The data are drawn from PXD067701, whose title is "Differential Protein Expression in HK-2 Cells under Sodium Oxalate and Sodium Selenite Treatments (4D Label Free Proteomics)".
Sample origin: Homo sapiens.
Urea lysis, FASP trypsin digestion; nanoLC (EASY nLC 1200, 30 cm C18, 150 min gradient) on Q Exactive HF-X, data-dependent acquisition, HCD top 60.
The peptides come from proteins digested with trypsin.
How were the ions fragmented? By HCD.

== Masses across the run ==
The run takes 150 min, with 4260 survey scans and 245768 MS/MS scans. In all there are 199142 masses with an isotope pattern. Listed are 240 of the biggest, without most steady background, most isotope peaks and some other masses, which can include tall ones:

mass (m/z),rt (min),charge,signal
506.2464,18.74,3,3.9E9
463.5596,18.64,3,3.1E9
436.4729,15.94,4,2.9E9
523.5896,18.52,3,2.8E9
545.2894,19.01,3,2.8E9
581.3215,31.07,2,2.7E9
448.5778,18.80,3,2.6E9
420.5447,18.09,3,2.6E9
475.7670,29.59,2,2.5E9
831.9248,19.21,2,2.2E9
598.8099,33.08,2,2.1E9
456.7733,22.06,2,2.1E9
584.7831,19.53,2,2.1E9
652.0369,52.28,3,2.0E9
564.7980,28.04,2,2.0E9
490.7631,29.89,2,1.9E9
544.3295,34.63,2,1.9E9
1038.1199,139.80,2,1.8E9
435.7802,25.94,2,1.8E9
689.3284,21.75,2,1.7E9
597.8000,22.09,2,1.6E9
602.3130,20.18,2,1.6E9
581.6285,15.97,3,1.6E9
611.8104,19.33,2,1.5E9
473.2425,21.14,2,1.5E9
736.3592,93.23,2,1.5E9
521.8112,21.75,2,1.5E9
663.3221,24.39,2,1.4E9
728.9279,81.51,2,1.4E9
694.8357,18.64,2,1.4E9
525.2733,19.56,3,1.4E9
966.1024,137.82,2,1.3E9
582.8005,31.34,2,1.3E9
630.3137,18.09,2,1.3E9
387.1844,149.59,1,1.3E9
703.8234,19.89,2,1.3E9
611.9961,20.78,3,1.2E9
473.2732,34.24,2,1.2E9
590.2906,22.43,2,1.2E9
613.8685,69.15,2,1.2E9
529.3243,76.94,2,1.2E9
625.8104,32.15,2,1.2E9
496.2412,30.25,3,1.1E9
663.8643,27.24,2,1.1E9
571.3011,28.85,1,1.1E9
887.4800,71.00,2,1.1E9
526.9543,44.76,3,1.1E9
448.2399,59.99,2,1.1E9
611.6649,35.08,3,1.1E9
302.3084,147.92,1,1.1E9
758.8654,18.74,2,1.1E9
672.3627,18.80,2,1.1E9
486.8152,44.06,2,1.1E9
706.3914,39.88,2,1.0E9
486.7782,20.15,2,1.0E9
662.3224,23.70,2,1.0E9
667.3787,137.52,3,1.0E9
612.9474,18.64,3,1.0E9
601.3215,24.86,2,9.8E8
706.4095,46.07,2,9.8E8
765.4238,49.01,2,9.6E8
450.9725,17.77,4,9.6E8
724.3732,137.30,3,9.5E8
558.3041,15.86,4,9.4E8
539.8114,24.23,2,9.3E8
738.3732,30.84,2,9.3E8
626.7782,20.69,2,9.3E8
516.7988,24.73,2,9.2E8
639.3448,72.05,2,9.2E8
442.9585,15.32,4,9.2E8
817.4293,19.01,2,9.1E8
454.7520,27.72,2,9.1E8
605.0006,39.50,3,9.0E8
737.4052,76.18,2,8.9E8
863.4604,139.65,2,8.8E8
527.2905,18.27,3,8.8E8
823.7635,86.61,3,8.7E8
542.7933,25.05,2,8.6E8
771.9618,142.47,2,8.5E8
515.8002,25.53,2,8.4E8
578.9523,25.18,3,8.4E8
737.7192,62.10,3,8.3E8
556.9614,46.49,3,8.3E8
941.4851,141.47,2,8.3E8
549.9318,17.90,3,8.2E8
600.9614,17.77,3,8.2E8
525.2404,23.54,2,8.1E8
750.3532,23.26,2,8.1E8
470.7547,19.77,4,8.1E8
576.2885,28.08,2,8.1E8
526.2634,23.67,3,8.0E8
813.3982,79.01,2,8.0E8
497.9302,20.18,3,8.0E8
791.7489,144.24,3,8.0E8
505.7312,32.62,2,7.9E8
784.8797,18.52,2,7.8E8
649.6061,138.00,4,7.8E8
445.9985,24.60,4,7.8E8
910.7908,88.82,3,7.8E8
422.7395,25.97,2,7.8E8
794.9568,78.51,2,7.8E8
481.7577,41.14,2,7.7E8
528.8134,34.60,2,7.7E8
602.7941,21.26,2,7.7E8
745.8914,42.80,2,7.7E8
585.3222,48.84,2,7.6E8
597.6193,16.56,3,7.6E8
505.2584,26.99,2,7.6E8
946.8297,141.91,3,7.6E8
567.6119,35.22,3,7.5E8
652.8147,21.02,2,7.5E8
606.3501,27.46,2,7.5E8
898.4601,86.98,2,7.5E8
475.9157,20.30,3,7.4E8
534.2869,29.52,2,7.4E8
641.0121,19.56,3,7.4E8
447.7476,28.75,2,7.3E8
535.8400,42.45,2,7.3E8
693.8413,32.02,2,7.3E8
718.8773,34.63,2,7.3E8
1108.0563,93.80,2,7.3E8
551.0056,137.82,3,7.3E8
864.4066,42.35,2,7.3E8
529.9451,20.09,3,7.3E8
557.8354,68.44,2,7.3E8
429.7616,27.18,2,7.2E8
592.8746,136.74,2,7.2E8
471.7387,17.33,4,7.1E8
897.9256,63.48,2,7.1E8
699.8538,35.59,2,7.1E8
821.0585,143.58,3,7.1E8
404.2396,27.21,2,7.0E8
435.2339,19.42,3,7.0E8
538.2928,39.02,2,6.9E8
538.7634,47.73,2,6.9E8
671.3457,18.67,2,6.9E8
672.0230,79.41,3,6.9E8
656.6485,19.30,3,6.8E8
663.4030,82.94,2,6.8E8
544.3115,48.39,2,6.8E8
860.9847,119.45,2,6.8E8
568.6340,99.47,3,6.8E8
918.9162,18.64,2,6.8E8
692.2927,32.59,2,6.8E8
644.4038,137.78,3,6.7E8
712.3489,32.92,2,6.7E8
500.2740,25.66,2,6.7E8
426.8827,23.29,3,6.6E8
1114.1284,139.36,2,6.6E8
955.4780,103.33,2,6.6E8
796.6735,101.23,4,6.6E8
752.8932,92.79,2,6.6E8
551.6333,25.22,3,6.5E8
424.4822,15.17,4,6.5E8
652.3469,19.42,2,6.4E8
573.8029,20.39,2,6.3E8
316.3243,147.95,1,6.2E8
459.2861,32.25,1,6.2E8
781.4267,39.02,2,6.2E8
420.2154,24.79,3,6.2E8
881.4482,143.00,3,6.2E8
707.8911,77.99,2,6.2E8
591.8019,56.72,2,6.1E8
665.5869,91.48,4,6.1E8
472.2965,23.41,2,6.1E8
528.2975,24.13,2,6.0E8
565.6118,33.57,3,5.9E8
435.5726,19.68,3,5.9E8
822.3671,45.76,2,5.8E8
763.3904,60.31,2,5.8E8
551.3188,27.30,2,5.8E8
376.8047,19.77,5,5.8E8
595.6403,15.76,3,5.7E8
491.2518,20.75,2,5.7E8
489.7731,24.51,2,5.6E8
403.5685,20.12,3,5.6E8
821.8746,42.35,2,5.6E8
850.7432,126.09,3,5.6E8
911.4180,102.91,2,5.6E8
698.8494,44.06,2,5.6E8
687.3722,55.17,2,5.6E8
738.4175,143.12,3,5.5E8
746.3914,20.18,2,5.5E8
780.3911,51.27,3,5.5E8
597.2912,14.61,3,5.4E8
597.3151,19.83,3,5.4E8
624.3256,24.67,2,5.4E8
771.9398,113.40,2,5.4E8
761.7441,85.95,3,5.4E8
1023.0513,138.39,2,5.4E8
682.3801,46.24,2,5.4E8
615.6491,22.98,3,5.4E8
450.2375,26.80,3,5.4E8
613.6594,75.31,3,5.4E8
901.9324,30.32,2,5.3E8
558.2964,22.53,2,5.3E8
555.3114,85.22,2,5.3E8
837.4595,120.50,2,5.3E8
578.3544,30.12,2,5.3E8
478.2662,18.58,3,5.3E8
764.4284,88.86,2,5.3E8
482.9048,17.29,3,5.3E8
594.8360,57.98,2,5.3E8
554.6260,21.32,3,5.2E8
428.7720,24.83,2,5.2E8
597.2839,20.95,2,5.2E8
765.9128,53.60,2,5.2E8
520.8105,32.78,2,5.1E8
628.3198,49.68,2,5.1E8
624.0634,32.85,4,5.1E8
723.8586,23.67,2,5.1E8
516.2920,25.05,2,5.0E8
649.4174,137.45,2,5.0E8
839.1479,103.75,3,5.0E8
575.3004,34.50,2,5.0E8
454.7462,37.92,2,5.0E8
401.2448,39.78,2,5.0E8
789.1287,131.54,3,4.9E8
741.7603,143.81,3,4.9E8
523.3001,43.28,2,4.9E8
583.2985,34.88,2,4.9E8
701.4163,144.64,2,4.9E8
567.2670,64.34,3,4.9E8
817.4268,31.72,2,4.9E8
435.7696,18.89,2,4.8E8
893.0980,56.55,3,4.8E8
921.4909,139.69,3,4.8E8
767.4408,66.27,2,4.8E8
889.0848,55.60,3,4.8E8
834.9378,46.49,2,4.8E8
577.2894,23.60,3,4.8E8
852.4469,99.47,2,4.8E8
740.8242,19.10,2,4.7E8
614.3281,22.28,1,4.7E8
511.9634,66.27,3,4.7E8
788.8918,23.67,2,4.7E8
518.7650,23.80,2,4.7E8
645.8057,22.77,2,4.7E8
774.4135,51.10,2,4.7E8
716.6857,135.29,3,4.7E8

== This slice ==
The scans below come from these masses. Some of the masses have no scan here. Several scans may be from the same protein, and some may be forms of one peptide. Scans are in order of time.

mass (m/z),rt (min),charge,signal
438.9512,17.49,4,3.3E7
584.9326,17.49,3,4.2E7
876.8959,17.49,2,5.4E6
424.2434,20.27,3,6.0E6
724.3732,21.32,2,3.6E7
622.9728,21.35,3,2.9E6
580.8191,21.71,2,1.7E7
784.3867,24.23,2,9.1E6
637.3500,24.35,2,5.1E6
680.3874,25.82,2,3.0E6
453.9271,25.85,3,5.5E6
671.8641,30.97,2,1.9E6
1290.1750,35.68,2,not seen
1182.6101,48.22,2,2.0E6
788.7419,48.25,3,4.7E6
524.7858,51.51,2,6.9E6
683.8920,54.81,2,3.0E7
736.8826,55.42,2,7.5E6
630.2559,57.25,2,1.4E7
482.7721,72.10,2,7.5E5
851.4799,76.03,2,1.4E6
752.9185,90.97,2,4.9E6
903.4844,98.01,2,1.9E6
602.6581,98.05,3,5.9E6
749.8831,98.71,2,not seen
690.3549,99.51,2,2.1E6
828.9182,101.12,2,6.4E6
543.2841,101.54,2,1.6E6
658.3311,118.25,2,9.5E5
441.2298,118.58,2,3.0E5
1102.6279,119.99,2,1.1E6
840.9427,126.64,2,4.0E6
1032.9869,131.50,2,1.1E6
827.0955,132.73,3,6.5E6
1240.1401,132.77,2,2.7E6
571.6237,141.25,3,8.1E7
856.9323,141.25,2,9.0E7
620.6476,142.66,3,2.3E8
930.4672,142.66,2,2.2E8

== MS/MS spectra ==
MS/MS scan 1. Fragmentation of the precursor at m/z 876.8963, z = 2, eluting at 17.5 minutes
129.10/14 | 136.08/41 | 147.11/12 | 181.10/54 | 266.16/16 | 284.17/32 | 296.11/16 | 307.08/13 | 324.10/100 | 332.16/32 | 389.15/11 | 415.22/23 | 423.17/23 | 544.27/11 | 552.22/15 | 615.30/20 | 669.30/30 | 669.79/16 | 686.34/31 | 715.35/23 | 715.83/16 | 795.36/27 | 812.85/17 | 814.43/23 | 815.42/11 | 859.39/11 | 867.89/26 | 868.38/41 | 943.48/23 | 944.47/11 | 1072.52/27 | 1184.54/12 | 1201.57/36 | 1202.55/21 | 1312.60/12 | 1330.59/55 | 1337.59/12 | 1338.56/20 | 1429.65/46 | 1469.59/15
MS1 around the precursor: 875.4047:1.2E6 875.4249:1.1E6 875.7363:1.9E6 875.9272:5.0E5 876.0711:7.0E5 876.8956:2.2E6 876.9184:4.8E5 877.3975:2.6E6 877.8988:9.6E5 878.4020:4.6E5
Ion assignments:
147.11 → y1
284.17 → y2
415.22 → y3
544.27 → y4
615.30 → y5
686.34 → y6
814.43 → y7
943.48 → y8
1072.52 → y9
1201.57 → y10
715.35 → y12 2+
795.36 → y13 2+
324.10 → b2
423.17 → b3
552.22 → b4
1338.56 → b11
669.79 → b11 2+
129.10 → y1-H2O
266.16 → y2-H2O
669.30 → y6-NH3
1184.54 → y10-NH3
1312.60 → y11-H2O
296.11 → a2
867.89 → precursor-H2O 2+
868.38 → precursor-NH3 2+
389.15 → internal C(cam)VE
136.08 → imm(Y)
Sequences that fit:
1. YC(cam)VEEEEKAAEMHK - near certain
Protein: General transcription factor II-I (GTF2I, P78347)

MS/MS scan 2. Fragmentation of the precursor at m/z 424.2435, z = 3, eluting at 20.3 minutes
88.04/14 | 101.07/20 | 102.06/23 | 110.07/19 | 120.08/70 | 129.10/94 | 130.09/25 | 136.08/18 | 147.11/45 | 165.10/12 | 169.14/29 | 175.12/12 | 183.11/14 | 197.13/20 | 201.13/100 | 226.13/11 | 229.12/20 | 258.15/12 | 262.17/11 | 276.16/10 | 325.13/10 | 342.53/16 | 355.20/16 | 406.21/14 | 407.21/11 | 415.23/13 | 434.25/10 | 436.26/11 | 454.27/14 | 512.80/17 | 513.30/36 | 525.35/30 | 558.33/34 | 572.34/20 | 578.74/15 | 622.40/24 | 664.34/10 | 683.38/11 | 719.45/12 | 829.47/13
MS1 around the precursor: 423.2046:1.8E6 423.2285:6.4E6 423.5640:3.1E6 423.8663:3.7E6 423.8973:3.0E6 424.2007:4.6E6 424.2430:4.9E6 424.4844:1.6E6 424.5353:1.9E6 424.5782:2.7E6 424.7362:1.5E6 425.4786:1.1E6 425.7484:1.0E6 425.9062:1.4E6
Ion assignments:
147.11 → y1
558.33 → y6
229.12 → b2
129.10 → y1-H2O
130.09 → y1-NH3
512.80 → y10-H2O 2+
88.04 → a1
201.13 → a2
101.07 → imm(Q)
Sequences that fit:
1. DLQLDKPASGVK - toss-up
Protein: General transcription factor II-I (GTF2I, P78347), if the peptide is right

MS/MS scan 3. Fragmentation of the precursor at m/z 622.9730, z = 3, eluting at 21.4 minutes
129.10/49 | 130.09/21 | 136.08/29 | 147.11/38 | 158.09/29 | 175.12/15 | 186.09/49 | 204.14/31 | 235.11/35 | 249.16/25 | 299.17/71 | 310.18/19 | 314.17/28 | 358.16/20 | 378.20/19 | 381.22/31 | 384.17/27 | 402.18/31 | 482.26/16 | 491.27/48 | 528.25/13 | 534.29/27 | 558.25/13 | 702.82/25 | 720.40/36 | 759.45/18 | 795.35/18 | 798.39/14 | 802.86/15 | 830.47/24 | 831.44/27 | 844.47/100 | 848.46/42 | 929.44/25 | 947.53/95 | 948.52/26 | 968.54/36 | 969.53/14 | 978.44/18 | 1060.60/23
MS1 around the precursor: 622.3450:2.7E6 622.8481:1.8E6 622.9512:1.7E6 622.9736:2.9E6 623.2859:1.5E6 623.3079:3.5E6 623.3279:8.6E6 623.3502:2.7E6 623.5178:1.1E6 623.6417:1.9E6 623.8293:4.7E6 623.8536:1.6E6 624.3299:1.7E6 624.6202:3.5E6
Ion assignments:
147.11 → y1
129.10 → y1-H2O
130.09 → y1-NH3
795.35 → b14-H2O 2+
136.08 → imm(Y)
Sequences that fit:
1. LN(-nh3)FSHGTHEYHAETIK - long shot
Protein: Pyruvate kinase PKM (PKM, P14618), if the peptide is right

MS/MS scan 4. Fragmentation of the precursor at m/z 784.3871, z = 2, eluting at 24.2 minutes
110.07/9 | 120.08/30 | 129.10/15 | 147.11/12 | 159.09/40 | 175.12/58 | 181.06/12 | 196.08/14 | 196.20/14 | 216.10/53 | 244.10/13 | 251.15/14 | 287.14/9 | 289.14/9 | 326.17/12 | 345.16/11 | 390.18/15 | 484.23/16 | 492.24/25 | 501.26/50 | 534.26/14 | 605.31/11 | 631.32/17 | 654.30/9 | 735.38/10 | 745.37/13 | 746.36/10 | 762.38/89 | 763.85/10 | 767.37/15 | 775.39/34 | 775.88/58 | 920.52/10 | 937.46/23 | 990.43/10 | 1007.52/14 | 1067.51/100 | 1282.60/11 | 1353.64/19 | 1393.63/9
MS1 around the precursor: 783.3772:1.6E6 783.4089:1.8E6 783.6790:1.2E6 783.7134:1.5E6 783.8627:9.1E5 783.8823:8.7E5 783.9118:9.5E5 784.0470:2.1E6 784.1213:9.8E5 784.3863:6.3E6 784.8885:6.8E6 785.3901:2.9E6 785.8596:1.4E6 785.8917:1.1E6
Ion assignments:
175.12 → y1
1067.51 → y10
534.26 → y10 2+
345.16 → b3
501.26 → b4
1393.63 → b13
289.14 → y2-NH3
390.18 → y3-NH3
484.23 → b4-NH3
775.39 → precursor-H2O 2+
775.88 → precursor-NH3 2+
120.08 → imm(F)
159.09 → imm(W)
Sequences that fit:
1. TGWRPGSGFTNTMR - toss-up
Protein: Pyruvate kinase PKM (PKM, P14618), if the peptide is right

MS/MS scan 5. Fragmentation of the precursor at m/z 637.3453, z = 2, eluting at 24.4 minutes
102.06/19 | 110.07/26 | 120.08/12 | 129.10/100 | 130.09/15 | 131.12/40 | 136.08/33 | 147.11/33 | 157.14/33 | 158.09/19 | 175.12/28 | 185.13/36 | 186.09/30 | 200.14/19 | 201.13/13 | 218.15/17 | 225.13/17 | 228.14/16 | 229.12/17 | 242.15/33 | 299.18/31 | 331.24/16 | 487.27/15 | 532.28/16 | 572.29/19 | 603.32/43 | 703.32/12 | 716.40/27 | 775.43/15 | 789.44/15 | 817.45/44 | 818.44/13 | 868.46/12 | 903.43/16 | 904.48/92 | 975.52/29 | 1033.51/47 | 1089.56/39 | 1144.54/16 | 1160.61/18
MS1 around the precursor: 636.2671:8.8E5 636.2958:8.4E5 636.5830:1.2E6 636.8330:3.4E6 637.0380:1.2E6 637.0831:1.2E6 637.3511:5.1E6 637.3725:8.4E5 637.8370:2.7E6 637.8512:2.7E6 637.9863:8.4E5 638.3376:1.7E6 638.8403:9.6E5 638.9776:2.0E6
Ion assignments:
175.12 → y1
532.28 → y4
603.32 → y5
716.40 → y6
817.45 → y7
904.48 → y8
975.52 → y9
1089.56 → y10
1160.61 → y11
185.13 → b2
299.18 → b3
158.09 → y1-NH3
572.29 → y11-NH3 2+
157.14 → a2
186.09 → internal AN
102.06 → imm(E)
Sequences that fit:
1. IANASTLAEVER - very likely
Protein: U2 small nuclear ribonucleoprotein A' (SNRPA1, P09661)

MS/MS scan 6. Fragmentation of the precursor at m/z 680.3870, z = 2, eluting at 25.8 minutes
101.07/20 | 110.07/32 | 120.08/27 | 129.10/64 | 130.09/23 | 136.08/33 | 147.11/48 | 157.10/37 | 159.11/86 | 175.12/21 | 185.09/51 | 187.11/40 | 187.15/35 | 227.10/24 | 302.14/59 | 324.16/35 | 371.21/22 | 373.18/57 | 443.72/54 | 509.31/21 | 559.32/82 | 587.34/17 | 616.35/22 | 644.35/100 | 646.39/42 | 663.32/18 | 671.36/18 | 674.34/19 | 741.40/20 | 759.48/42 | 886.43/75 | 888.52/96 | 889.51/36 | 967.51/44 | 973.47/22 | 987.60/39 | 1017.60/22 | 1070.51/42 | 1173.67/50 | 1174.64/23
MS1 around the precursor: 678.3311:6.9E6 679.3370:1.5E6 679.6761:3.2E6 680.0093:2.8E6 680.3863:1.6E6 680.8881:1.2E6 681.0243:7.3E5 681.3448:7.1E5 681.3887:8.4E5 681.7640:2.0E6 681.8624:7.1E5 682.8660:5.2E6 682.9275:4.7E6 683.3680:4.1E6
Ion assignments:
147.11 → y1
759.48 → y6
888.52 → y7
987.60 → y8
1173.67 → y10
187.11 → b2
302.14 → b3
373.18 → b4
129.10 → y1-H2O
130.09 → y1-NH3
159.11 → a2
Sequences that fit:
1. SVDAVEIETLRK - near certain
Protein: General transcription factor II-I (GTF2I, P78347)

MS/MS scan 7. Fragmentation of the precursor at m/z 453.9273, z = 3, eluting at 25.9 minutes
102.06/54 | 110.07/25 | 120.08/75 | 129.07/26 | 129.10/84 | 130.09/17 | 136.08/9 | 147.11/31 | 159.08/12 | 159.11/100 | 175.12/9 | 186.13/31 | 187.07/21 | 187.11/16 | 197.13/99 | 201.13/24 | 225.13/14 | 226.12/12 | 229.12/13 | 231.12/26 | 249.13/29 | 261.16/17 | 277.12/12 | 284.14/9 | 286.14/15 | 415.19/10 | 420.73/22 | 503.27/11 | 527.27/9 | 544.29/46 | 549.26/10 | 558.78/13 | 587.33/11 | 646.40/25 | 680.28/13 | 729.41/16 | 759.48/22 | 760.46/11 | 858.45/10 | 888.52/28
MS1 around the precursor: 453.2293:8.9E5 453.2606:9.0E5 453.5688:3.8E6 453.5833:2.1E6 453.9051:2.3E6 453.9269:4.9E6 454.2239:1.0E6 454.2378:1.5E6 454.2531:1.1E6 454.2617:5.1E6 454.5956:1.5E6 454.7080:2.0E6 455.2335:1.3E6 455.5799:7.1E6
The same neutral mass as scan 6, in a different charge state and at about the same time. Recurring here: scan 6's b2, y1, y6 and y7.
Ion assignments:
147.11 → y1
646.40 → y5
759.48 → y6
888.52 → y7
587.33 → y10 2+
187.11 → b2
129.10 → y1-H2O
130.09 → y1-NH3
159.11 → a2
286.14 → internal VDA
102.06 → imm(E)
Sequences that fit:
1. SVDAVEIETLRK - very likely
Protein: General transcription factor II-I (GTF2I, P78347)

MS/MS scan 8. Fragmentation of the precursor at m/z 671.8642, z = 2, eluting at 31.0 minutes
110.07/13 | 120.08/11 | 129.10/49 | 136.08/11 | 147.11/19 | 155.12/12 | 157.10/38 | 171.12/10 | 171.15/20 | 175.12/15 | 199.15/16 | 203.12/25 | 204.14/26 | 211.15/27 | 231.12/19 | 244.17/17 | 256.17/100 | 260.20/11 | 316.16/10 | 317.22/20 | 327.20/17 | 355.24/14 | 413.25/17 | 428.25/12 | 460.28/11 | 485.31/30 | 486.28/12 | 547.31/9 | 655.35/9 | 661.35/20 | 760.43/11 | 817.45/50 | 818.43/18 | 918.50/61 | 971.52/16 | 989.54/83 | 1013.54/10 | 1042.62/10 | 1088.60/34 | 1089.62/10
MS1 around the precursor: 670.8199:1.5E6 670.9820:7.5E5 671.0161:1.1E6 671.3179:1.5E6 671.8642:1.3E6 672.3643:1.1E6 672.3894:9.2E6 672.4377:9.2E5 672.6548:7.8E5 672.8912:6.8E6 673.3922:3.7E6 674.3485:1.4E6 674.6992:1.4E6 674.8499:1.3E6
Ion assignments:
147.11 → y1
485.31 → y4
1013.54 → y9
231.12 → b2
129.10 → y1-H2O
203.12 → a2
Sequences that fit:
1. VMVDANEVPIQK - toss-up
Protein: Glycine amidinotransferase, mitochondrial (GATM, P50440), if the peptide is right

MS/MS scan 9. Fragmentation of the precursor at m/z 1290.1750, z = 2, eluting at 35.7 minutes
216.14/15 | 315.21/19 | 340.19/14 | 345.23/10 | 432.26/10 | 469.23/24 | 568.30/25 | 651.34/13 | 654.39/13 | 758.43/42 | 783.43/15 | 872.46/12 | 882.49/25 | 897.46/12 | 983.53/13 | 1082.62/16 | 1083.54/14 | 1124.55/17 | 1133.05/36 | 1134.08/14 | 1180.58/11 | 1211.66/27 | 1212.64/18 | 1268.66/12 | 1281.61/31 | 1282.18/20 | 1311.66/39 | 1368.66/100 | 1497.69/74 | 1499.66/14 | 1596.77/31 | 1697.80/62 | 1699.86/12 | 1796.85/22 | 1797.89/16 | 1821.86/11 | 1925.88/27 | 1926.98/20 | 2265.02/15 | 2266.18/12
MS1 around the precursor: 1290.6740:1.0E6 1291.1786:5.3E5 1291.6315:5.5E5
Ion assignments:
345.23 → y3
432.26 → y4
758.43 → y7
872.46 → y8
1311.66 → y12
1368.66 → y13
1497.69 → y14
1596.77 → y15
1697.80 → y16
1133.05 → y21 2+
216.14 → b2
315.21 → b3
654.39 → b6
783.43 → b7
882.49 → b8
983.53 → b9
1082.62 → b10
1211.66 → b11
1268.66 → b12
1124.55 → y21-NH3 2+
568.30 → internal PEIEV
Sequences that fit:
1. SKVPEIEVTVEGPNNNNPQTSAVR - near certain
Protein: General transcription factor II-I (GTF2I, P78347)

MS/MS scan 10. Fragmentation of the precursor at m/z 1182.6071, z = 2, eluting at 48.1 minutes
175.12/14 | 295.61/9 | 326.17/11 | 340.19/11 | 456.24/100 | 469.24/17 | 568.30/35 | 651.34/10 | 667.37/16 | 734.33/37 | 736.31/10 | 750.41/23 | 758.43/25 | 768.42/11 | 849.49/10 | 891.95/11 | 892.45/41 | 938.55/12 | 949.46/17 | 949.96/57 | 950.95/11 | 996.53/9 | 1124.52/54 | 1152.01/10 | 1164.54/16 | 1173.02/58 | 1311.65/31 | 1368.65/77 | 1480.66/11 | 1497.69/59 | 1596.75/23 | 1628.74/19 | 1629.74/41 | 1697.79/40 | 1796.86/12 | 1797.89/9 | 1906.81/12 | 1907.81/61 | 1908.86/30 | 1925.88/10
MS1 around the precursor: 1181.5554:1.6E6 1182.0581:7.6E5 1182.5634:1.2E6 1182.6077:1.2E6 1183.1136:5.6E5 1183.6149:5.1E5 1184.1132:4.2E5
Against scan 9, the neutral mass is about 215.14 Da lighter. Shared peaks include scan 9's y7, y12, y13, y14, y15 and y16. Shifted by that mass: scan 9's b7 to 568.30 (b5 here), b8 to 667.37 (b6 here), b11 to 996.53 (b9 here).
Ion assignments:
175.12 → y1
758.43 → y7
1311.65 → y12
1368.65 → y13
1497.69 → y14
1596.75 → y15
1697.79 → y16
1796.86 → y17
326.17 → b3
568.30 → b5
667.37 → b6
768.42 → b7
996.53 → b9
1480.66 → y14-NH3
750.41 → b7-H2O
849.49 → b8-H2O
340.19 → internal PEI
469.24 → internal PEIE
Sequences that fit:
1. VPEIEVTVEGPNNNNPQTSAVR - very likely
Protein: General transcription factor II-I (GTF2I, P78347)

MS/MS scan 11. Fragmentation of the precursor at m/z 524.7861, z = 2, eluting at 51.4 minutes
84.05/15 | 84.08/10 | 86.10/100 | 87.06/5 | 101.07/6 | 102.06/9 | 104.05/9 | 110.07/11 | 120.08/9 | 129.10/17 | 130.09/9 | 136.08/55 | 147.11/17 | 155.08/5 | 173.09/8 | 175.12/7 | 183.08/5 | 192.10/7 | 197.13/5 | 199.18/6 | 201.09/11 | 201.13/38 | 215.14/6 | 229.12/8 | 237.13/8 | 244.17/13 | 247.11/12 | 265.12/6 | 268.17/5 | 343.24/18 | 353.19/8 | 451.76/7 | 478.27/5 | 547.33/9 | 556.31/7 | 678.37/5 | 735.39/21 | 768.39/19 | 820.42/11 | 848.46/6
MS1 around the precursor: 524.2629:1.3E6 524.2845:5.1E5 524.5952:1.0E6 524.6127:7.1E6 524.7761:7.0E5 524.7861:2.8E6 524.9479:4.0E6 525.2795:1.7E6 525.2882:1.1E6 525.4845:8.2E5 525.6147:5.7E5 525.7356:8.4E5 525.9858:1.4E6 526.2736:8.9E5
Ion assignments:
147.11 → y1
343.24 → y3
547.33 → y5
678.37 → y6
735.39 → y7
848.46 → y8
201.09 → b2
129.10 → y1-H2O
130.09 → y1-NH3
183.08 → b2-H2O
353.19 → b4-H2O
102.06 → a1
173.09 → a2
197.13 → internal PV
84.05 → imm(E-H2O)
84.08 → imm(K-NH3)
86.10 → imm(L/I)
104.05 → imm(M)
120.08 → imm(F)
Sequences that fit:
1. EAIGMGFPVK - near certain
Protein: General transcription factor II-I (GTF2I, P78347)

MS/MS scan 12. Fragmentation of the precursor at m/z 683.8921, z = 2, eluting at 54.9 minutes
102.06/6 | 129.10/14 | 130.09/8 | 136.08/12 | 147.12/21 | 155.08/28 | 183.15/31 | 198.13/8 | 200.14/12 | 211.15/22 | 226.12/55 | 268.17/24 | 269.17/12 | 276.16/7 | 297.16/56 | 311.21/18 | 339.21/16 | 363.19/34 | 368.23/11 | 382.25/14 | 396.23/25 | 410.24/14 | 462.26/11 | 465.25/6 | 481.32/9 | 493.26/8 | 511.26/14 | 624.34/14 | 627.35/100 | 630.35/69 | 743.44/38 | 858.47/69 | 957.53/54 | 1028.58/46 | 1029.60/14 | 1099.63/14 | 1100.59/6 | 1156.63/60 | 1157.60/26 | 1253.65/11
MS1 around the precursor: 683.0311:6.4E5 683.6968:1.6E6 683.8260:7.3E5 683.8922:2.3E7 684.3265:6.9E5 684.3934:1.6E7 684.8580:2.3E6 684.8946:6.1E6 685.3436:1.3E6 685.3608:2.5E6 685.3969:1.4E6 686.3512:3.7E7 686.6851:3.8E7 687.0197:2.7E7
Ion assignments:
147.12 → y1
276.16 → y2
363.19 → y3
462.26 → y4
630.35 → y6
743.44 → y7
858.47 → y8
957.53 → y9
1028.58 → y10
1156.63 → y12
627.35 → y13 2+
211.15 → b2
268.17 → b3
339.21 → b4
410.24 → b5
624.34 → b7
129.10 → y1-H2O
130.09 → y1-NH3
183.15 → a2
311.21 → a4
382.25 → a5
155.08 → internal PG
226.12 → internal PGA
297.16 → internal PGAA
396.23 → internal PGAAV
511.26 → internal PGAAVD
102.06 → imm(E)
Sequences that fit:
1. LPGAAVDLPAVSEK - near certain
Protein: Pyruvate kinase PKM (PKM, P14618)

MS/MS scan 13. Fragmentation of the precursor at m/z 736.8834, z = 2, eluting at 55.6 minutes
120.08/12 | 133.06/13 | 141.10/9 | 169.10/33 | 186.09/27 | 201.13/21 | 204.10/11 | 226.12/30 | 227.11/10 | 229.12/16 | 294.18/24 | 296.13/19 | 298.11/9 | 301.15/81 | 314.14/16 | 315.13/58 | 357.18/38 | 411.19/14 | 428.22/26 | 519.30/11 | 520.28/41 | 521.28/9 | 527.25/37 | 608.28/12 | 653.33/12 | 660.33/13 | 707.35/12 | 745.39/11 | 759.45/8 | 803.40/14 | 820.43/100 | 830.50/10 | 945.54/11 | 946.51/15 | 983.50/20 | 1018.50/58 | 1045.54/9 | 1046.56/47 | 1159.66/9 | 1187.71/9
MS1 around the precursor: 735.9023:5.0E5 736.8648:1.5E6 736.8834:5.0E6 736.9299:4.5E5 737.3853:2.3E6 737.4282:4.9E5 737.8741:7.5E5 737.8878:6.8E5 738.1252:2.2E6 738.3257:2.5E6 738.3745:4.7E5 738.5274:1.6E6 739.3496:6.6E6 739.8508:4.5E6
Ion assignments:
133.06 → y1
204.10 → y2
301.15 → y3
527.25 → y5
820.43 → y8
1045.54 → y10
186.09 → b2
315.13 → b3
428.22 → b4
653.33 → b6
946.51 → b9
803.40 → y8-NH3
298.11 → b3-NH3
411.19 → b4-NH3
141.10 → internal PA-CO
169.10 → internal PA
226.12 → internal PQ
227.11 → internal PE
294.18 → internal PPV
357.18 → internal NEL
519.30 → internal PQPPV
520.28 → internal PPVPE
Sequences that fit:
1. ANELPQPPVPEPAN - near certain
Protein: General transcription factor II-I (GTF2I, P78347)

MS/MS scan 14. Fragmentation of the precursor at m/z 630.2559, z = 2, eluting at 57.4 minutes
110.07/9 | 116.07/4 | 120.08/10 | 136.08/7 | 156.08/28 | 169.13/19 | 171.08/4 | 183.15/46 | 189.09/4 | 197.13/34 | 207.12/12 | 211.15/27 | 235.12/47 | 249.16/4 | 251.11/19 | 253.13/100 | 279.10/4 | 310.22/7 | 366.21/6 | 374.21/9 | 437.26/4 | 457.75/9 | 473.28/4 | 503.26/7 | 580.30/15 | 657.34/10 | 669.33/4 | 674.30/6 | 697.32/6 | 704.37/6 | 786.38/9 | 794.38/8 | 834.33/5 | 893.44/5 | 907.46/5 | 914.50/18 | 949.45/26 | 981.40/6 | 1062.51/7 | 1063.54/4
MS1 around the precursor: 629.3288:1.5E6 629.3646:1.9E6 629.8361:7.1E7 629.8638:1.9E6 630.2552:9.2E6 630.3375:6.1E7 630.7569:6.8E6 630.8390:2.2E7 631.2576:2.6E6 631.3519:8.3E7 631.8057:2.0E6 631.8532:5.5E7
Ion assignments:
674.30 → y5
834.33 → y6
981.40 → y7
279.10 → b2
251.11 → a2
120.08 → imm(F)
136.08 → imm(Y)
Sequences that fit:
1. DYFC(cam)FC(cam)YGK - toss-up
Protein: General transcription factor II-I (GTF2I, P78347) (or a close relative), if the peptide is right

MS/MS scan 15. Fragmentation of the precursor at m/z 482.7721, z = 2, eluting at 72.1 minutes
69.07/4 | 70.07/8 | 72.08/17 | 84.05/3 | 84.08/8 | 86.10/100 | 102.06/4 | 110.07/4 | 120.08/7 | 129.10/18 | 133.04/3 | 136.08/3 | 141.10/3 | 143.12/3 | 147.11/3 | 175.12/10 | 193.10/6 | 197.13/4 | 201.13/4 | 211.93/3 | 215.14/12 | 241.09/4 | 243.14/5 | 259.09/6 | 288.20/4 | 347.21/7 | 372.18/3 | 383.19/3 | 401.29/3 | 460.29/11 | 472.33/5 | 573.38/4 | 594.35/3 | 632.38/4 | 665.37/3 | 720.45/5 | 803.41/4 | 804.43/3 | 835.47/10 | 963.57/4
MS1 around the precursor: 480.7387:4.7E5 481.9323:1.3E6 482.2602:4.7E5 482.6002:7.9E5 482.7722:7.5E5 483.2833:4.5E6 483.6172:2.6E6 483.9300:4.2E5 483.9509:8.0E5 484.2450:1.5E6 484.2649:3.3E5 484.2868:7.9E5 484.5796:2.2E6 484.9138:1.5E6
Ion assignments: nothing assigned
Sequences that fit: no peptide assigned

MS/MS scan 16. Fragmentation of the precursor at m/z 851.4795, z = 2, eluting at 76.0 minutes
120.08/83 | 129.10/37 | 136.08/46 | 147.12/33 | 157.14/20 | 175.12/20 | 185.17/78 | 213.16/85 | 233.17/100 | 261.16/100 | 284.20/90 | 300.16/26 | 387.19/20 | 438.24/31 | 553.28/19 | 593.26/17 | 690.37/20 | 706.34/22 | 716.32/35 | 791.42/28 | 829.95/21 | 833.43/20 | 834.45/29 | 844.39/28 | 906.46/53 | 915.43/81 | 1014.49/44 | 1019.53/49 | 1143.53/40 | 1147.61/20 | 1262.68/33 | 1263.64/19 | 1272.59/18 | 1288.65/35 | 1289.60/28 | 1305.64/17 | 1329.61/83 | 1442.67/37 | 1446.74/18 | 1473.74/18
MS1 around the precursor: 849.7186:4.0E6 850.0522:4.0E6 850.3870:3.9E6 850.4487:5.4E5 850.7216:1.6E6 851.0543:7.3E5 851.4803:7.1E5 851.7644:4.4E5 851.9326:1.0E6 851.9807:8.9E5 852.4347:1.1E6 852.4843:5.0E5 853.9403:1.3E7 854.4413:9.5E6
Ion assignments:
175.12 → y1
553.28 → y4
1147.61 → y10
213.16 → b2
284.20 → b3
1288.65 → y12-NH3
185.17 → a2
136.08 → imm(Y)
Sequences that fit:
1. VLALASGSSIHLYNTR - likely
Protein: Transducin beta-like protein 2 (TBL2, Q9Y4P3), if the peptide is right

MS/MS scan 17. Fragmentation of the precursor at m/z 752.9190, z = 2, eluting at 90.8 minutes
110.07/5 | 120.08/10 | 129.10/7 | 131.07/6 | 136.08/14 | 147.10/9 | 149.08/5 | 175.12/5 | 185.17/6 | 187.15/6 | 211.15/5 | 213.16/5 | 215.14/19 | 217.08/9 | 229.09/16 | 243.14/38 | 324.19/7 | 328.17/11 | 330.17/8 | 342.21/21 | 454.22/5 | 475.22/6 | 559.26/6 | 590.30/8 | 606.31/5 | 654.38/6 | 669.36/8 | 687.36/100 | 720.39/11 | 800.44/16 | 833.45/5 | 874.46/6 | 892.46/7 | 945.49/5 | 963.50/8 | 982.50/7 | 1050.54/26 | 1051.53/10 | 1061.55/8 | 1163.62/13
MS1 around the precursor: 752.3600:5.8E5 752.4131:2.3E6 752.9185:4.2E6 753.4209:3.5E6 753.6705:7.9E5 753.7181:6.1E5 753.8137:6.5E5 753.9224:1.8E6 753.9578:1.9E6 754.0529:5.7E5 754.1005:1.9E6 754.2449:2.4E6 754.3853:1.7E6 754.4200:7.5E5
Ion assignments:
590.30 → y6
687.36 → y7
800.44 → y8
963.50 → y9
1050.54 → y10
1163.62 → y11
243.14 → b2
342.21 → b3
129.10 → y1-H2O
669.36 → y7-H2O
945.49 → y9-H2O
324.19 → b3-H2O
215.14 → a2
185.17 → internal LV-CO
211.15 → internal LP
213.16 → internal LV
454.22 → internal PPGMA
136.08 → imm(Y)
Sequences that fit:
1. ELVISYLPPGMASK - near certain
Protein: General transcription factor II-I (GTF2I, P78347)

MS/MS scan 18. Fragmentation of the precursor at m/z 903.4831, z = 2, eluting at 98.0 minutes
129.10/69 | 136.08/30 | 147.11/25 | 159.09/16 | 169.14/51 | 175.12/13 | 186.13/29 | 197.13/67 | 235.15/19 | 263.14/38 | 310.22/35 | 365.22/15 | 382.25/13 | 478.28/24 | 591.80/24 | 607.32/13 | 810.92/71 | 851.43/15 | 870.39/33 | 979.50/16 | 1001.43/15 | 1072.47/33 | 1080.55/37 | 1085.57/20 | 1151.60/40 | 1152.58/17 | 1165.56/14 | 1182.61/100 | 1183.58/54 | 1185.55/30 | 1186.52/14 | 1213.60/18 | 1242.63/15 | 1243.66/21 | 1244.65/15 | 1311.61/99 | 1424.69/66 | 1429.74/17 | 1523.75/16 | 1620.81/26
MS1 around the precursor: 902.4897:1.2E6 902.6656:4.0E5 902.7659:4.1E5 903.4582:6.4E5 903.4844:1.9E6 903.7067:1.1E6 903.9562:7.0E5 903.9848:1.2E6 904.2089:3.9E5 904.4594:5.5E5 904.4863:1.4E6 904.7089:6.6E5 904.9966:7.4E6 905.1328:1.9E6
Ion assignments:
147.11 → y1
478.28 → y4
607.32 → y5
851.43 → y7
979.50 → y8
1080.55 → y9
1151.60 → y10
1311.61 → y11
1424.69 → y12
1523.75 → y13
1620.81 → y14
810.92 → y14 2+
186.13 → b2
382.25 → b4
129.10 → y1-H2O
365.22 → b4-NH3
1182.61 → b11-NH3
591.80 → b11-NH3 2+
169.14 → internal PV-CO
197.13 → internal PV
310.22 → internal PVI
Sequences that fit:
1. GKPVIC(cam)ATQMLESMIK - near certain
Protein: Pyruvate kinase PKM (PKM, P14618)

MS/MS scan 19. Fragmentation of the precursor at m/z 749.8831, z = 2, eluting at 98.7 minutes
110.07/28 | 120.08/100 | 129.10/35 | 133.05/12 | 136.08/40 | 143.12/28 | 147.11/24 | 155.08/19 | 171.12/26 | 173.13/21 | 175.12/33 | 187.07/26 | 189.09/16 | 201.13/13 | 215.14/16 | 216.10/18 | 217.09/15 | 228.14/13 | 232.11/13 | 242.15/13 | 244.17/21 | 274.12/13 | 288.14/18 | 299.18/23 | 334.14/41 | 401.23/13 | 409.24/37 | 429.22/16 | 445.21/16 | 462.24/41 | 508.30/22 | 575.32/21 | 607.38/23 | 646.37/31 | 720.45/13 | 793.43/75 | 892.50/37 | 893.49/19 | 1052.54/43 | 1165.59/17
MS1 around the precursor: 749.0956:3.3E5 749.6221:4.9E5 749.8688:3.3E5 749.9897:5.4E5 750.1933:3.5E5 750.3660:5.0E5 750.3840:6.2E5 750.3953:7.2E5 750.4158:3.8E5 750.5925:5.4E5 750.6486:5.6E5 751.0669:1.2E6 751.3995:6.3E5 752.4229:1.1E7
Ion assignments:
147.11 → y1
462.24 → y4
575.32 → y5
646.37 → y6
793.43 → y7
892.50 → y8
1052.54 → y9
1165.59 → y10
187.07 → b2
334.14 → b3
129.10 → y1-H2O
445.21 → y4-NH3
429.22 → b4-H2O
228.14 → internal IN
274.12 → internal LC(cam)
299.18 → internal AIN
120.08 → imm(F)
133.05 → imm(C(cam))
Sequences that fit:
1. EGFLC(cam)VFAINNSK - near certain
Protein: GTPase NRas (NRAS, P01111)

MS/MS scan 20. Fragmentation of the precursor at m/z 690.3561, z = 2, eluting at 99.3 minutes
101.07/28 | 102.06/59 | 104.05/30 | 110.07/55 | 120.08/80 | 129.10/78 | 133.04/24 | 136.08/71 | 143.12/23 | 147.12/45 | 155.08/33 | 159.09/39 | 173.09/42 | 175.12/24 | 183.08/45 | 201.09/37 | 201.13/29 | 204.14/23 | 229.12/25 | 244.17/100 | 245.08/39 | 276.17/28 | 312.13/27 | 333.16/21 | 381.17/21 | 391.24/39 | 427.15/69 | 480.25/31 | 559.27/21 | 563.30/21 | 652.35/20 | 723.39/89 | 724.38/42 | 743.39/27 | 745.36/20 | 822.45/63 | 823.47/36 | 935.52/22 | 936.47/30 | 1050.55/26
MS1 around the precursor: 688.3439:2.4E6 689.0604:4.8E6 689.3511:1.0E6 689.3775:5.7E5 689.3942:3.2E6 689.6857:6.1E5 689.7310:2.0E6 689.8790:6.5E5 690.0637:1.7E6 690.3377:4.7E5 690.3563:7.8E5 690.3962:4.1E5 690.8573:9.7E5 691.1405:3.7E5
Ion assignments:
147.12 → y1
244.17 → y2
391.24 → y3
652.35 → y5
723.39 → y6
822.45 → y7
935.52 → y8
1050.55 → y9
201.09 → b2
129.10 → y1-H2O
183.08 → b2-H2O
312.13 → b3-H2O
427.15 → b4-H2O
102.06 → a1
173.09 → a2
201.13 → internal DL-CO
229.12 → internal DL
245.08 → internal ED
120.08 → imm(F)
Sequences that fit:
1. EAEDLVANFFPK - near certain
Protein: Proteasome activator complex subunit 3 (PSME3, P61289)

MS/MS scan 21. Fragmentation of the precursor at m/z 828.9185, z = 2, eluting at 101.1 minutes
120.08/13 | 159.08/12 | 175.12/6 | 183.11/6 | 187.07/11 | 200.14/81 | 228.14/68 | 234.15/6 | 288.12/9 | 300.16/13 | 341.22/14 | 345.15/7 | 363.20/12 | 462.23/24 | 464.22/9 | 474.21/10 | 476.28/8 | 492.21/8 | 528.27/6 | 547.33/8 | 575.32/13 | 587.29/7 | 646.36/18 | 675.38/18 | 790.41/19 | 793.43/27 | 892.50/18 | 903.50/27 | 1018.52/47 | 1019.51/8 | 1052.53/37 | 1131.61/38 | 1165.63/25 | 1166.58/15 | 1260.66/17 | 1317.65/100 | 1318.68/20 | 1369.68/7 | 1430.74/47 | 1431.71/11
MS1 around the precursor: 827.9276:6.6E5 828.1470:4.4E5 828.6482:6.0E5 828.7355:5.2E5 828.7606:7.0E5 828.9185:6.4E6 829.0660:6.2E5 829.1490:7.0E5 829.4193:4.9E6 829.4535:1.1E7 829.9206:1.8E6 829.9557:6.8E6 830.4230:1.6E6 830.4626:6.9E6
Relative to scan 19, the neutral mass is about 158.07 Da heavier. The peaks in common include scan 19's y4, y5, y6, y7, y8 and y9. Shifted by that mass: that scan's b2 to 345.15 (b4 here), b3 to 492.21 (b5 here).
Ion assignments:
234.15 → y2
462.23 → y4
575.32 → y5
646.36 → y6
793.43 → y7
892.50 → y8
1052.53 → y9
1165.63 → y10
1369.68 → y12
159.08 → b2
288.12 → b3
345.15 → b4
492.21 → b5
474.21 → b5-H2O
587.29 → b6-H2O
464.22 → a5
120.08 → imm(F)
Sequences that fit:
1. TGEGFLC(cam)VFAINNSK - near certain
Protein: GTPase NRas (NRAS, P01111)

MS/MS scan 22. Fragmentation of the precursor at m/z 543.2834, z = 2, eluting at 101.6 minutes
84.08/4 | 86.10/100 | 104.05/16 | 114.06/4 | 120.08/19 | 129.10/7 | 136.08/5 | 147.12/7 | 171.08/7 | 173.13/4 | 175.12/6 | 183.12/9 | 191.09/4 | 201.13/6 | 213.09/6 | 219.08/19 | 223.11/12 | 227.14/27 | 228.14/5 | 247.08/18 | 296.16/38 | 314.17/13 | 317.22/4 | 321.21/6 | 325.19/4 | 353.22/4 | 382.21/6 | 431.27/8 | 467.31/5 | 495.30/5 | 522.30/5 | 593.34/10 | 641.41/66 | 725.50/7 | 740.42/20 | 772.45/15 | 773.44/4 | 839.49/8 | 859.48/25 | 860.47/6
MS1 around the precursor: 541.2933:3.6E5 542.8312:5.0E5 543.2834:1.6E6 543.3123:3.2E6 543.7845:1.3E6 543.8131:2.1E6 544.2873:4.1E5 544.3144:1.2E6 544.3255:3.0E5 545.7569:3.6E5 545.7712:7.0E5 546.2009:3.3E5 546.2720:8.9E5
Ion assignments:
175.12 → y1
522.30 → y4
593.34 → y5
740.42 → y6
839.49 → y7
247.08 → b2
219.08 → a2
86.10 → imm(L/I)
104.05 → imm(M)
120.08 → imm(F)
Sequences that fit:
1. DMVFASFIR - near certain
Protein: Pyruvate kinase PKM (PKM, P14618)

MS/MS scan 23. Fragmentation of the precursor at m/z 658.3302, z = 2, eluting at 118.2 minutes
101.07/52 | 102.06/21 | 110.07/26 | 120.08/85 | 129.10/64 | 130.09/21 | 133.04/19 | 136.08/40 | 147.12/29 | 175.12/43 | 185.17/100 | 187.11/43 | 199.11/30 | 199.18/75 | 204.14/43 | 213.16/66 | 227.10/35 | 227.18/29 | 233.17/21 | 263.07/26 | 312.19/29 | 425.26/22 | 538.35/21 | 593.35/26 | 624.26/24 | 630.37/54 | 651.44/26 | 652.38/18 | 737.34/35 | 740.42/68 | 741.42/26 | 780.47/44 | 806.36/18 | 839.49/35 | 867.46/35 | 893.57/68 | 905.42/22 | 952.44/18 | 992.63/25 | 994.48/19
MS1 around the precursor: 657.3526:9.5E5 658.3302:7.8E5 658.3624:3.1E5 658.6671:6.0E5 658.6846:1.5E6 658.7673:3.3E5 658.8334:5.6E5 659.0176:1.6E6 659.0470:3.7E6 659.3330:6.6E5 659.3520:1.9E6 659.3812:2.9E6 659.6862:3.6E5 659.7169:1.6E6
Ion assignments:
175.12 → y1
593.35 → y5
839.49 → y7
187.11 → a2
120.08 → imm(F)
Sequences that fit:
1. DVDM(ox)VFASFIR - toss-up
Protein: Pyruvate kinase PKM (PKM, P14618), if the peptide is right

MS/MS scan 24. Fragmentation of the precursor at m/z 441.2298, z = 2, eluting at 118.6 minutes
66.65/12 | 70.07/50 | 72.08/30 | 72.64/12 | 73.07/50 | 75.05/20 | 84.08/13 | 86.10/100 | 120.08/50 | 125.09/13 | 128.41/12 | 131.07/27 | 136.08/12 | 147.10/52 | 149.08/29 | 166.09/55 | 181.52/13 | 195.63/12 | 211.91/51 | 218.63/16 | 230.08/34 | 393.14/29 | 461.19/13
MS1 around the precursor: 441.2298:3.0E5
Ion assignments:
166.09 → y1
230.08 → b2
393.14 → b3
70.07 → imm(P)
86.10 → imm(L/I)
120.08 → imm(F)
136.08 → imm(Y)
Sequences that fit:
1. DNYIPIF - likely
Protein: V-type proton ATPase subunit d 1 (ATP6V0D1, P61421), if the peptide is right

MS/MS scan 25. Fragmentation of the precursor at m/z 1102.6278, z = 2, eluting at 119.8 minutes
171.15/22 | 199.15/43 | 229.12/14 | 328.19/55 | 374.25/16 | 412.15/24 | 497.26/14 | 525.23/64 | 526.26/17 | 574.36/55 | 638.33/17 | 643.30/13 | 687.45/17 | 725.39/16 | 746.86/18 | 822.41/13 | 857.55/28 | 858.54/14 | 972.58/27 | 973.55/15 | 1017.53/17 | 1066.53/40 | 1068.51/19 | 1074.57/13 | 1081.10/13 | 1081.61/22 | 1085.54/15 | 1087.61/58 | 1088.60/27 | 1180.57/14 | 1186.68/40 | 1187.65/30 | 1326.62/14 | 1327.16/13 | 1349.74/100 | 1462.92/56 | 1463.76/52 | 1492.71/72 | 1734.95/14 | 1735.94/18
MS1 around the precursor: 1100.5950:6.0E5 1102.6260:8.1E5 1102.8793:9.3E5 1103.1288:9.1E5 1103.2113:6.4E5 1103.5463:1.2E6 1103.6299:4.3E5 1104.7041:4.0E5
Ion assignments:
374.25 → y3
574.36 → y5
687.45 → y6
857.55 → y8
972.58 → y9
1087.61 → y10
1186.68 → y11
1349.74 → y12
199.15 → b2
328.19 → b3
725.39 → b7-NH3
171.15 → a2
229.12 → internal VE
Sequences that fit:
1. VVEVGSK(carb)IYVDDGLISLQVK - toss-up
Protein: Pyruvate kinase PKM (PKM, P14618), if the peptide is right

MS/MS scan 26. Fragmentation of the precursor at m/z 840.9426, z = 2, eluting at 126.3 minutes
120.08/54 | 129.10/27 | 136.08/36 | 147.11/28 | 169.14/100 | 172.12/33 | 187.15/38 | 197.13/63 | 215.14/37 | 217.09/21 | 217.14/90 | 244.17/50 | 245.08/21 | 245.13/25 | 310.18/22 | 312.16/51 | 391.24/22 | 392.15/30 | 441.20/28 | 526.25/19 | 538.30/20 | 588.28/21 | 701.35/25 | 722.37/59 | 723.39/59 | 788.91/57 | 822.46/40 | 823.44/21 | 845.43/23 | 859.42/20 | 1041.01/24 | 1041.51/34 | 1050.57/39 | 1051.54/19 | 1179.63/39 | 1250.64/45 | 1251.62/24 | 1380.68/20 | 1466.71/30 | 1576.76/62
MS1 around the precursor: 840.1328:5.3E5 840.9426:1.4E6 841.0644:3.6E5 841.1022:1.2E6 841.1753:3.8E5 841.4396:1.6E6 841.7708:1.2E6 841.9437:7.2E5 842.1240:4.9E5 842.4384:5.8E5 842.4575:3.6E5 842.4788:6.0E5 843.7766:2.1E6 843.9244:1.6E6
Against scan 20, the neutral mass is about 301.17 Da heavier. Recurring here: scan 20's y1, y2, y3, y6, y7 and y9.
Ion assignments:
147.11 → y1
244.17 → y2
391.24 → y3
538.30 → y4
723.39 → y6
822.46 → y7
1050.57 → y9
1179.63 → y10
1250.64 → y11
1466.71 → y13
215.14 → b2
859.42 → b8
129.10 → y1-H2O
197.13 → b2-H2O
187.15 → a2
120.08 → imm(F)
Sequences that fit:
1. ITSEAEDLVANFFPK - near certain
Protein: Proteasome activator complex subunit 3 (PSME3, P61289)

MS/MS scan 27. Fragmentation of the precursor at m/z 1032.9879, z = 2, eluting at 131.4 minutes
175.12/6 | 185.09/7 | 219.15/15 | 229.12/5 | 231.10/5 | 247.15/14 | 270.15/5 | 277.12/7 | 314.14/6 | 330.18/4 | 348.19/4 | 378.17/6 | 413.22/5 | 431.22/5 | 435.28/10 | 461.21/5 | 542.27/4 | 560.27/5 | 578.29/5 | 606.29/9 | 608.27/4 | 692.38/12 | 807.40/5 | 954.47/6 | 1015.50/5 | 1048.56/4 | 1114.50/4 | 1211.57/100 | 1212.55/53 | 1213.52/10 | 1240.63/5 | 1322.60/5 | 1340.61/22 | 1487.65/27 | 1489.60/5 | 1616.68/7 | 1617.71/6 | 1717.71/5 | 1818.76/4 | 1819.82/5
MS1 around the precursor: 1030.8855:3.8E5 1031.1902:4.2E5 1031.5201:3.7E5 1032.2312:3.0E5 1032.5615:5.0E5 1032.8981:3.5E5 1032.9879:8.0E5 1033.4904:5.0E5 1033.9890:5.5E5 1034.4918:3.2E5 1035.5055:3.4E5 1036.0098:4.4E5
Ion assignments:
175.12 → y1
435.28 → y3
692.38 → y6
807.40 → y7
954.47 → y8
1114.50 → y9
1211.57 → y10
606.29 → y10 2+
1340.61 → y11
1487.65 → y12
1616.68 → y13
247.15 → b2
348.19 → b3
578.29 → b5
1322.60 → y11-H2O
330.18 → b3-H2O
431.22 → b4-H2O
560.27 → b5-H2O
219.15 → a2
277.12 → internal EF
378.17 → internal TEF
Sequences that fit:
1. FVTTEFEPC(cam)FDAADFIR - near certain
Protein: Glycine amidinotransferase, mitochondrial (GATM, P50440)

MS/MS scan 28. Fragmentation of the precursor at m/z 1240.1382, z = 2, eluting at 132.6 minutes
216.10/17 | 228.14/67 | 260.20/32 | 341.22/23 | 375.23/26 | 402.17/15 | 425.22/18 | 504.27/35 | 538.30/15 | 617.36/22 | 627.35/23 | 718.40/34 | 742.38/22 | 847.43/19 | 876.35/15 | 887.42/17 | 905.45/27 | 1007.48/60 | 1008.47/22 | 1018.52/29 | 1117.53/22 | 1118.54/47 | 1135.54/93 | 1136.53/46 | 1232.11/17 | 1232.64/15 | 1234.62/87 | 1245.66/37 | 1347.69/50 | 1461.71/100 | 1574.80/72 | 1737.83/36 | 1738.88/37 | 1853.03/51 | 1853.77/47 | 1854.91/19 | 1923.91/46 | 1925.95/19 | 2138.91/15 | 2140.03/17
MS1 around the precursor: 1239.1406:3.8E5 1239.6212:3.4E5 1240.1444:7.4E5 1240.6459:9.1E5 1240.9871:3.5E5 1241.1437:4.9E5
Ion assignments:
260.20 → y2
375.23 → y3
504.27 → y4
617.36 → y5
718.40 → y6
847.43 → y7
1007.48 → y8
1135.54 → y9
1234.62 → y10
1347.69 → y11
1461.71 → y12
1574.80 → y13
1923.91 → y16
228.14 → b3
341.22 → b4
627.35 → b7
742.38 → b8
905.45 → b9
1018.52 → b10
1245.66 → b12
1117.53 → y9-H2O
538.30 → b6-H2O
887.42 → b9-H2O
216.10 → internal SQ
402.17 → internal SQAD
Sequences that fit:
1. AGVLSQADYLNLVQC(cam)ETLEDLK - near certain
Protein: V-type proton ATPase subunit d 1 (ATP6V0D1, P61421)

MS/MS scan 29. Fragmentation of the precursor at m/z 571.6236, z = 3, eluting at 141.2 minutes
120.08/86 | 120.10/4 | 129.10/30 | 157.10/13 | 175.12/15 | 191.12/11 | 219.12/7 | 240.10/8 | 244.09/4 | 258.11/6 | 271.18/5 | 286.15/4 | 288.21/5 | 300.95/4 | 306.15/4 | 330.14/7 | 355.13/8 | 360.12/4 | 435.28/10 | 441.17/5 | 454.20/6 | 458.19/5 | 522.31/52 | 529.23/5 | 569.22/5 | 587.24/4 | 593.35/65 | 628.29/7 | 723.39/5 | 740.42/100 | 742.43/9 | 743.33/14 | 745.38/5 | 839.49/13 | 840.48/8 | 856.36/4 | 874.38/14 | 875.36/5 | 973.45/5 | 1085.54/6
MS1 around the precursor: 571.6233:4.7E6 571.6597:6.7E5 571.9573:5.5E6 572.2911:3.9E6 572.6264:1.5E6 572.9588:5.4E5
Against scan 22, this peptide measures about 627.30 Da heavier. The peaks in common include that scan's y1, y4, y5, y6 and y7. Moved by the same mass: that scan's b2 to 874.38 (b8 here).
Ion assignments:
175.12 → y1
288.21 → y2
435.28 → y3
522.31 → y4
593.35 → y5
740.42 → y6
839.49 → y7
1085.54 → y9
157.10 → b2
286.15 → b3
529.23 → b5
628.29 → b6
743.33 → b7
874.38 → b8
973.45 → b9
271.18 → y2-NH3
723.39 → y6-NH3
856.36 → b8-H2O
129.10 → a2
191.12 → internal FA-CO
219.12 → internal FA
240.10 → internal EQ-H2O
244.09 → internal QD
258.11 → internal EQ
306.15 → internal FAS
330.14 → internal DVD
458.19 → internal QDVD
120.08 → imm(F)
Sequences that fit:
1. GVEQDVDMVFASFIR - near certain
Protein: Pyruvate kinase PKM (PKM, P14618)

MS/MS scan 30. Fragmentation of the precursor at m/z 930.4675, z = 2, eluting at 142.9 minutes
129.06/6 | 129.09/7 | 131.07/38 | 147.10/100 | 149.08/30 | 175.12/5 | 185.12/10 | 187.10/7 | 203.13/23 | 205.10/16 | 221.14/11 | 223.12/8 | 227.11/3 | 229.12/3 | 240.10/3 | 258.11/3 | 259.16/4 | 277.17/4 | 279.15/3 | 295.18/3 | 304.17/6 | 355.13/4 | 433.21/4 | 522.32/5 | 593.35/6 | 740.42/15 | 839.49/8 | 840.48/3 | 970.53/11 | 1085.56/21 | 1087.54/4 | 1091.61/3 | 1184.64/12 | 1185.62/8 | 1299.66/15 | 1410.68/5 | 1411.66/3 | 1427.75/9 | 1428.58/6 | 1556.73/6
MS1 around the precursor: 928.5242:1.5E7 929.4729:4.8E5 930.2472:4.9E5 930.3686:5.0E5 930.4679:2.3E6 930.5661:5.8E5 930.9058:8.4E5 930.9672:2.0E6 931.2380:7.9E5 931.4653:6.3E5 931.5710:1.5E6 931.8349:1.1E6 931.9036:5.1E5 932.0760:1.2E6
Relative to scan 29, this peptide measures about 147.07 Da heavier. The peaks in common include that scan's y1, y4, y5, y6, y7 and y9. Moved by the same mass: scan 29's b2 to 304.17 (b3 here), b3 to 433.21 (b4 here).
Ion assignments:
175.12 → y1
522.32 → y4
593.35 → y5
740.42 → y6
839.49 → y7
970.53 → y8
1085.56 → y9
1184.64 → y10
1299.66 → y11
304.17 → b3
433.21 → b4
1410.68 → y12-NH3
Sequences that fit:
1. FGVEQDVDMVFASFIR - near certain
Protein: Pyruvate kinase PKM (PKM, P14618)

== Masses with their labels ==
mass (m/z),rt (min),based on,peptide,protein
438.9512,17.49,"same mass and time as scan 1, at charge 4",YC(cam)VEEEEKAAEMHK,GTF2I
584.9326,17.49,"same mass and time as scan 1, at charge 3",YC(cam)VEEEEKAAEMHK,GTF2I
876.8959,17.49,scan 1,YC(cam)VEEEEKAAEMHK,GTF2I
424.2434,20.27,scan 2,DLQLDKPASGVK (uncertain),"GTF2I, if the peptide is right"
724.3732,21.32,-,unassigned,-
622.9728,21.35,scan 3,LN(-nh3)FSHGTHEYHAETIK (only a guess),"PKM, if the peptide is right"
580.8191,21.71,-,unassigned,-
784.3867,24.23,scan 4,TGWRPGSGFTNTMR (uncertain),"PKM, if the peptide is right"
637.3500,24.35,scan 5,IANASTLAEVER,SNRPA1
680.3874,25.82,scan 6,SVDAVEIETLRK,GTF2I
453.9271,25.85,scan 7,SVDAVEIETLRK,GTF2I
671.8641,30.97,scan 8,VMVDANEVPIQK (uncertain),"GATM, if the peptide is right"
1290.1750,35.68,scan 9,SKVPEIEVTVEGPNNNNPQTSAVR,GTF2I
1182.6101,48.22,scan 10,VPEIEVTVEGPNNNNPQTSAVR,GTF2I
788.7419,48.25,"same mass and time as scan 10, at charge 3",VPEIEVTVEGPNNNNPQTSAVR,GTF2I
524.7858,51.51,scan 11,EAIGMGFPVK,GTF2I
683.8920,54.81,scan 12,LPGAAVDLPAVSEK,PKM
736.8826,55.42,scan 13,ANELPQPPVPEPAN,GTF2I
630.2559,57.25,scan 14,DYFC(cam)FC(cam)YGK (uncertain),"GTF2I (or a close relative), if the peptide is right"
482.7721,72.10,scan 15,unassigned,-
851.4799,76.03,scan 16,VLALASGSSIHLYNTR (uncertain),"TBL2, if the peptide is right"
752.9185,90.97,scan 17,ELVISYLPPGMASK,GTF2I
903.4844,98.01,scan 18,GKPVIC(cam)ATQMLESMIK,PKM
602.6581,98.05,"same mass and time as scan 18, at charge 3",GKPVIC(cam)ATQMLESMIK,PKM
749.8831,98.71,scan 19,EGFLC(cam)VFAINNSK,NRAS
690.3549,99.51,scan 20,EAEDLVANFFPK,PSME3
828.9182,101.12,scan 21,TGEGFLC(cam)VFAINNSK,NRAS
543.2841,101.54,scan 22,DMVFASFIR,PKM
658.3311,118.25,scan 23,DVDM(ox)VFASFIR (only a guess),"PKM, if the peptide is right"
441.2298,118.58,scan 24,DNYIPIF (uncertain),"ATP6V0D1, if the peptide is right"
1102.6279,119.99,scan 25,VVEVGSK(carb)IYVDDGLISLQVK (only a guess),"PKM, if the peptide is right"
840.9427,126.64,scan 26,ITSEAEDLVANFFPK,PSME3
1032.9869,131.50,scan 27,FVTTEFEPC(cam)FDAADFIR,GATM
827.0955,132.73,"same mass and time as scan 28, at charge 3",AGVLSQADYLNLVQC(cam)ETLEDLK,ATP6V0D1
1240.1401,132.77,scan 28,AGVLSQADYLNLVQC(cam)ETLEDLK,ATP6V0D1
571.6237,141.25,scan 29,GVEQDVDMVFASFIR,PKM
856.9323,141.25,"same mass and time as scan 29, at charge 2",GVEQDVDMVFASFIR,PKM
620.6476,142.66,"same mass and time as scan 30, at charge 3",FGVEQDVDMVFASFIR,PKM
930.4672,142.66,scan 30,FGVEQDVDMVFASFIR,PKM

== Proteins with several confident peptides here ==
- Scans 1, 6, 7, 9, 10, 11, 13 and 17: 7 peptides of General transcription factor II-I (GTF2I, P78347). These scans cover residues 79-92, 103-114, 327-340, 647-660, 679-702 and 882-891 of its 998 residues. Scans 2 and 14 may belong here too.
- Scans 12, 18, 22, 29 and 30: 5 peptides of Pyruvate kinase PKM (PKM, P14618). These scans cover residues 211-224, 231-246 and 321-336 of its 531 residues. Scans 3, 4, 23 and 25 may belong here too.
- Scans 19 and 21: 2 peptides of GTPase NRas (NRAS, P01111). These scans cover residues 74-88 of its 189 residues.
- Scans 20 and 26: 2 peptides of Proteasome activator complex subunit 3 (PSME3, P61289). These scans cover residues 22-36 of its 254 residues.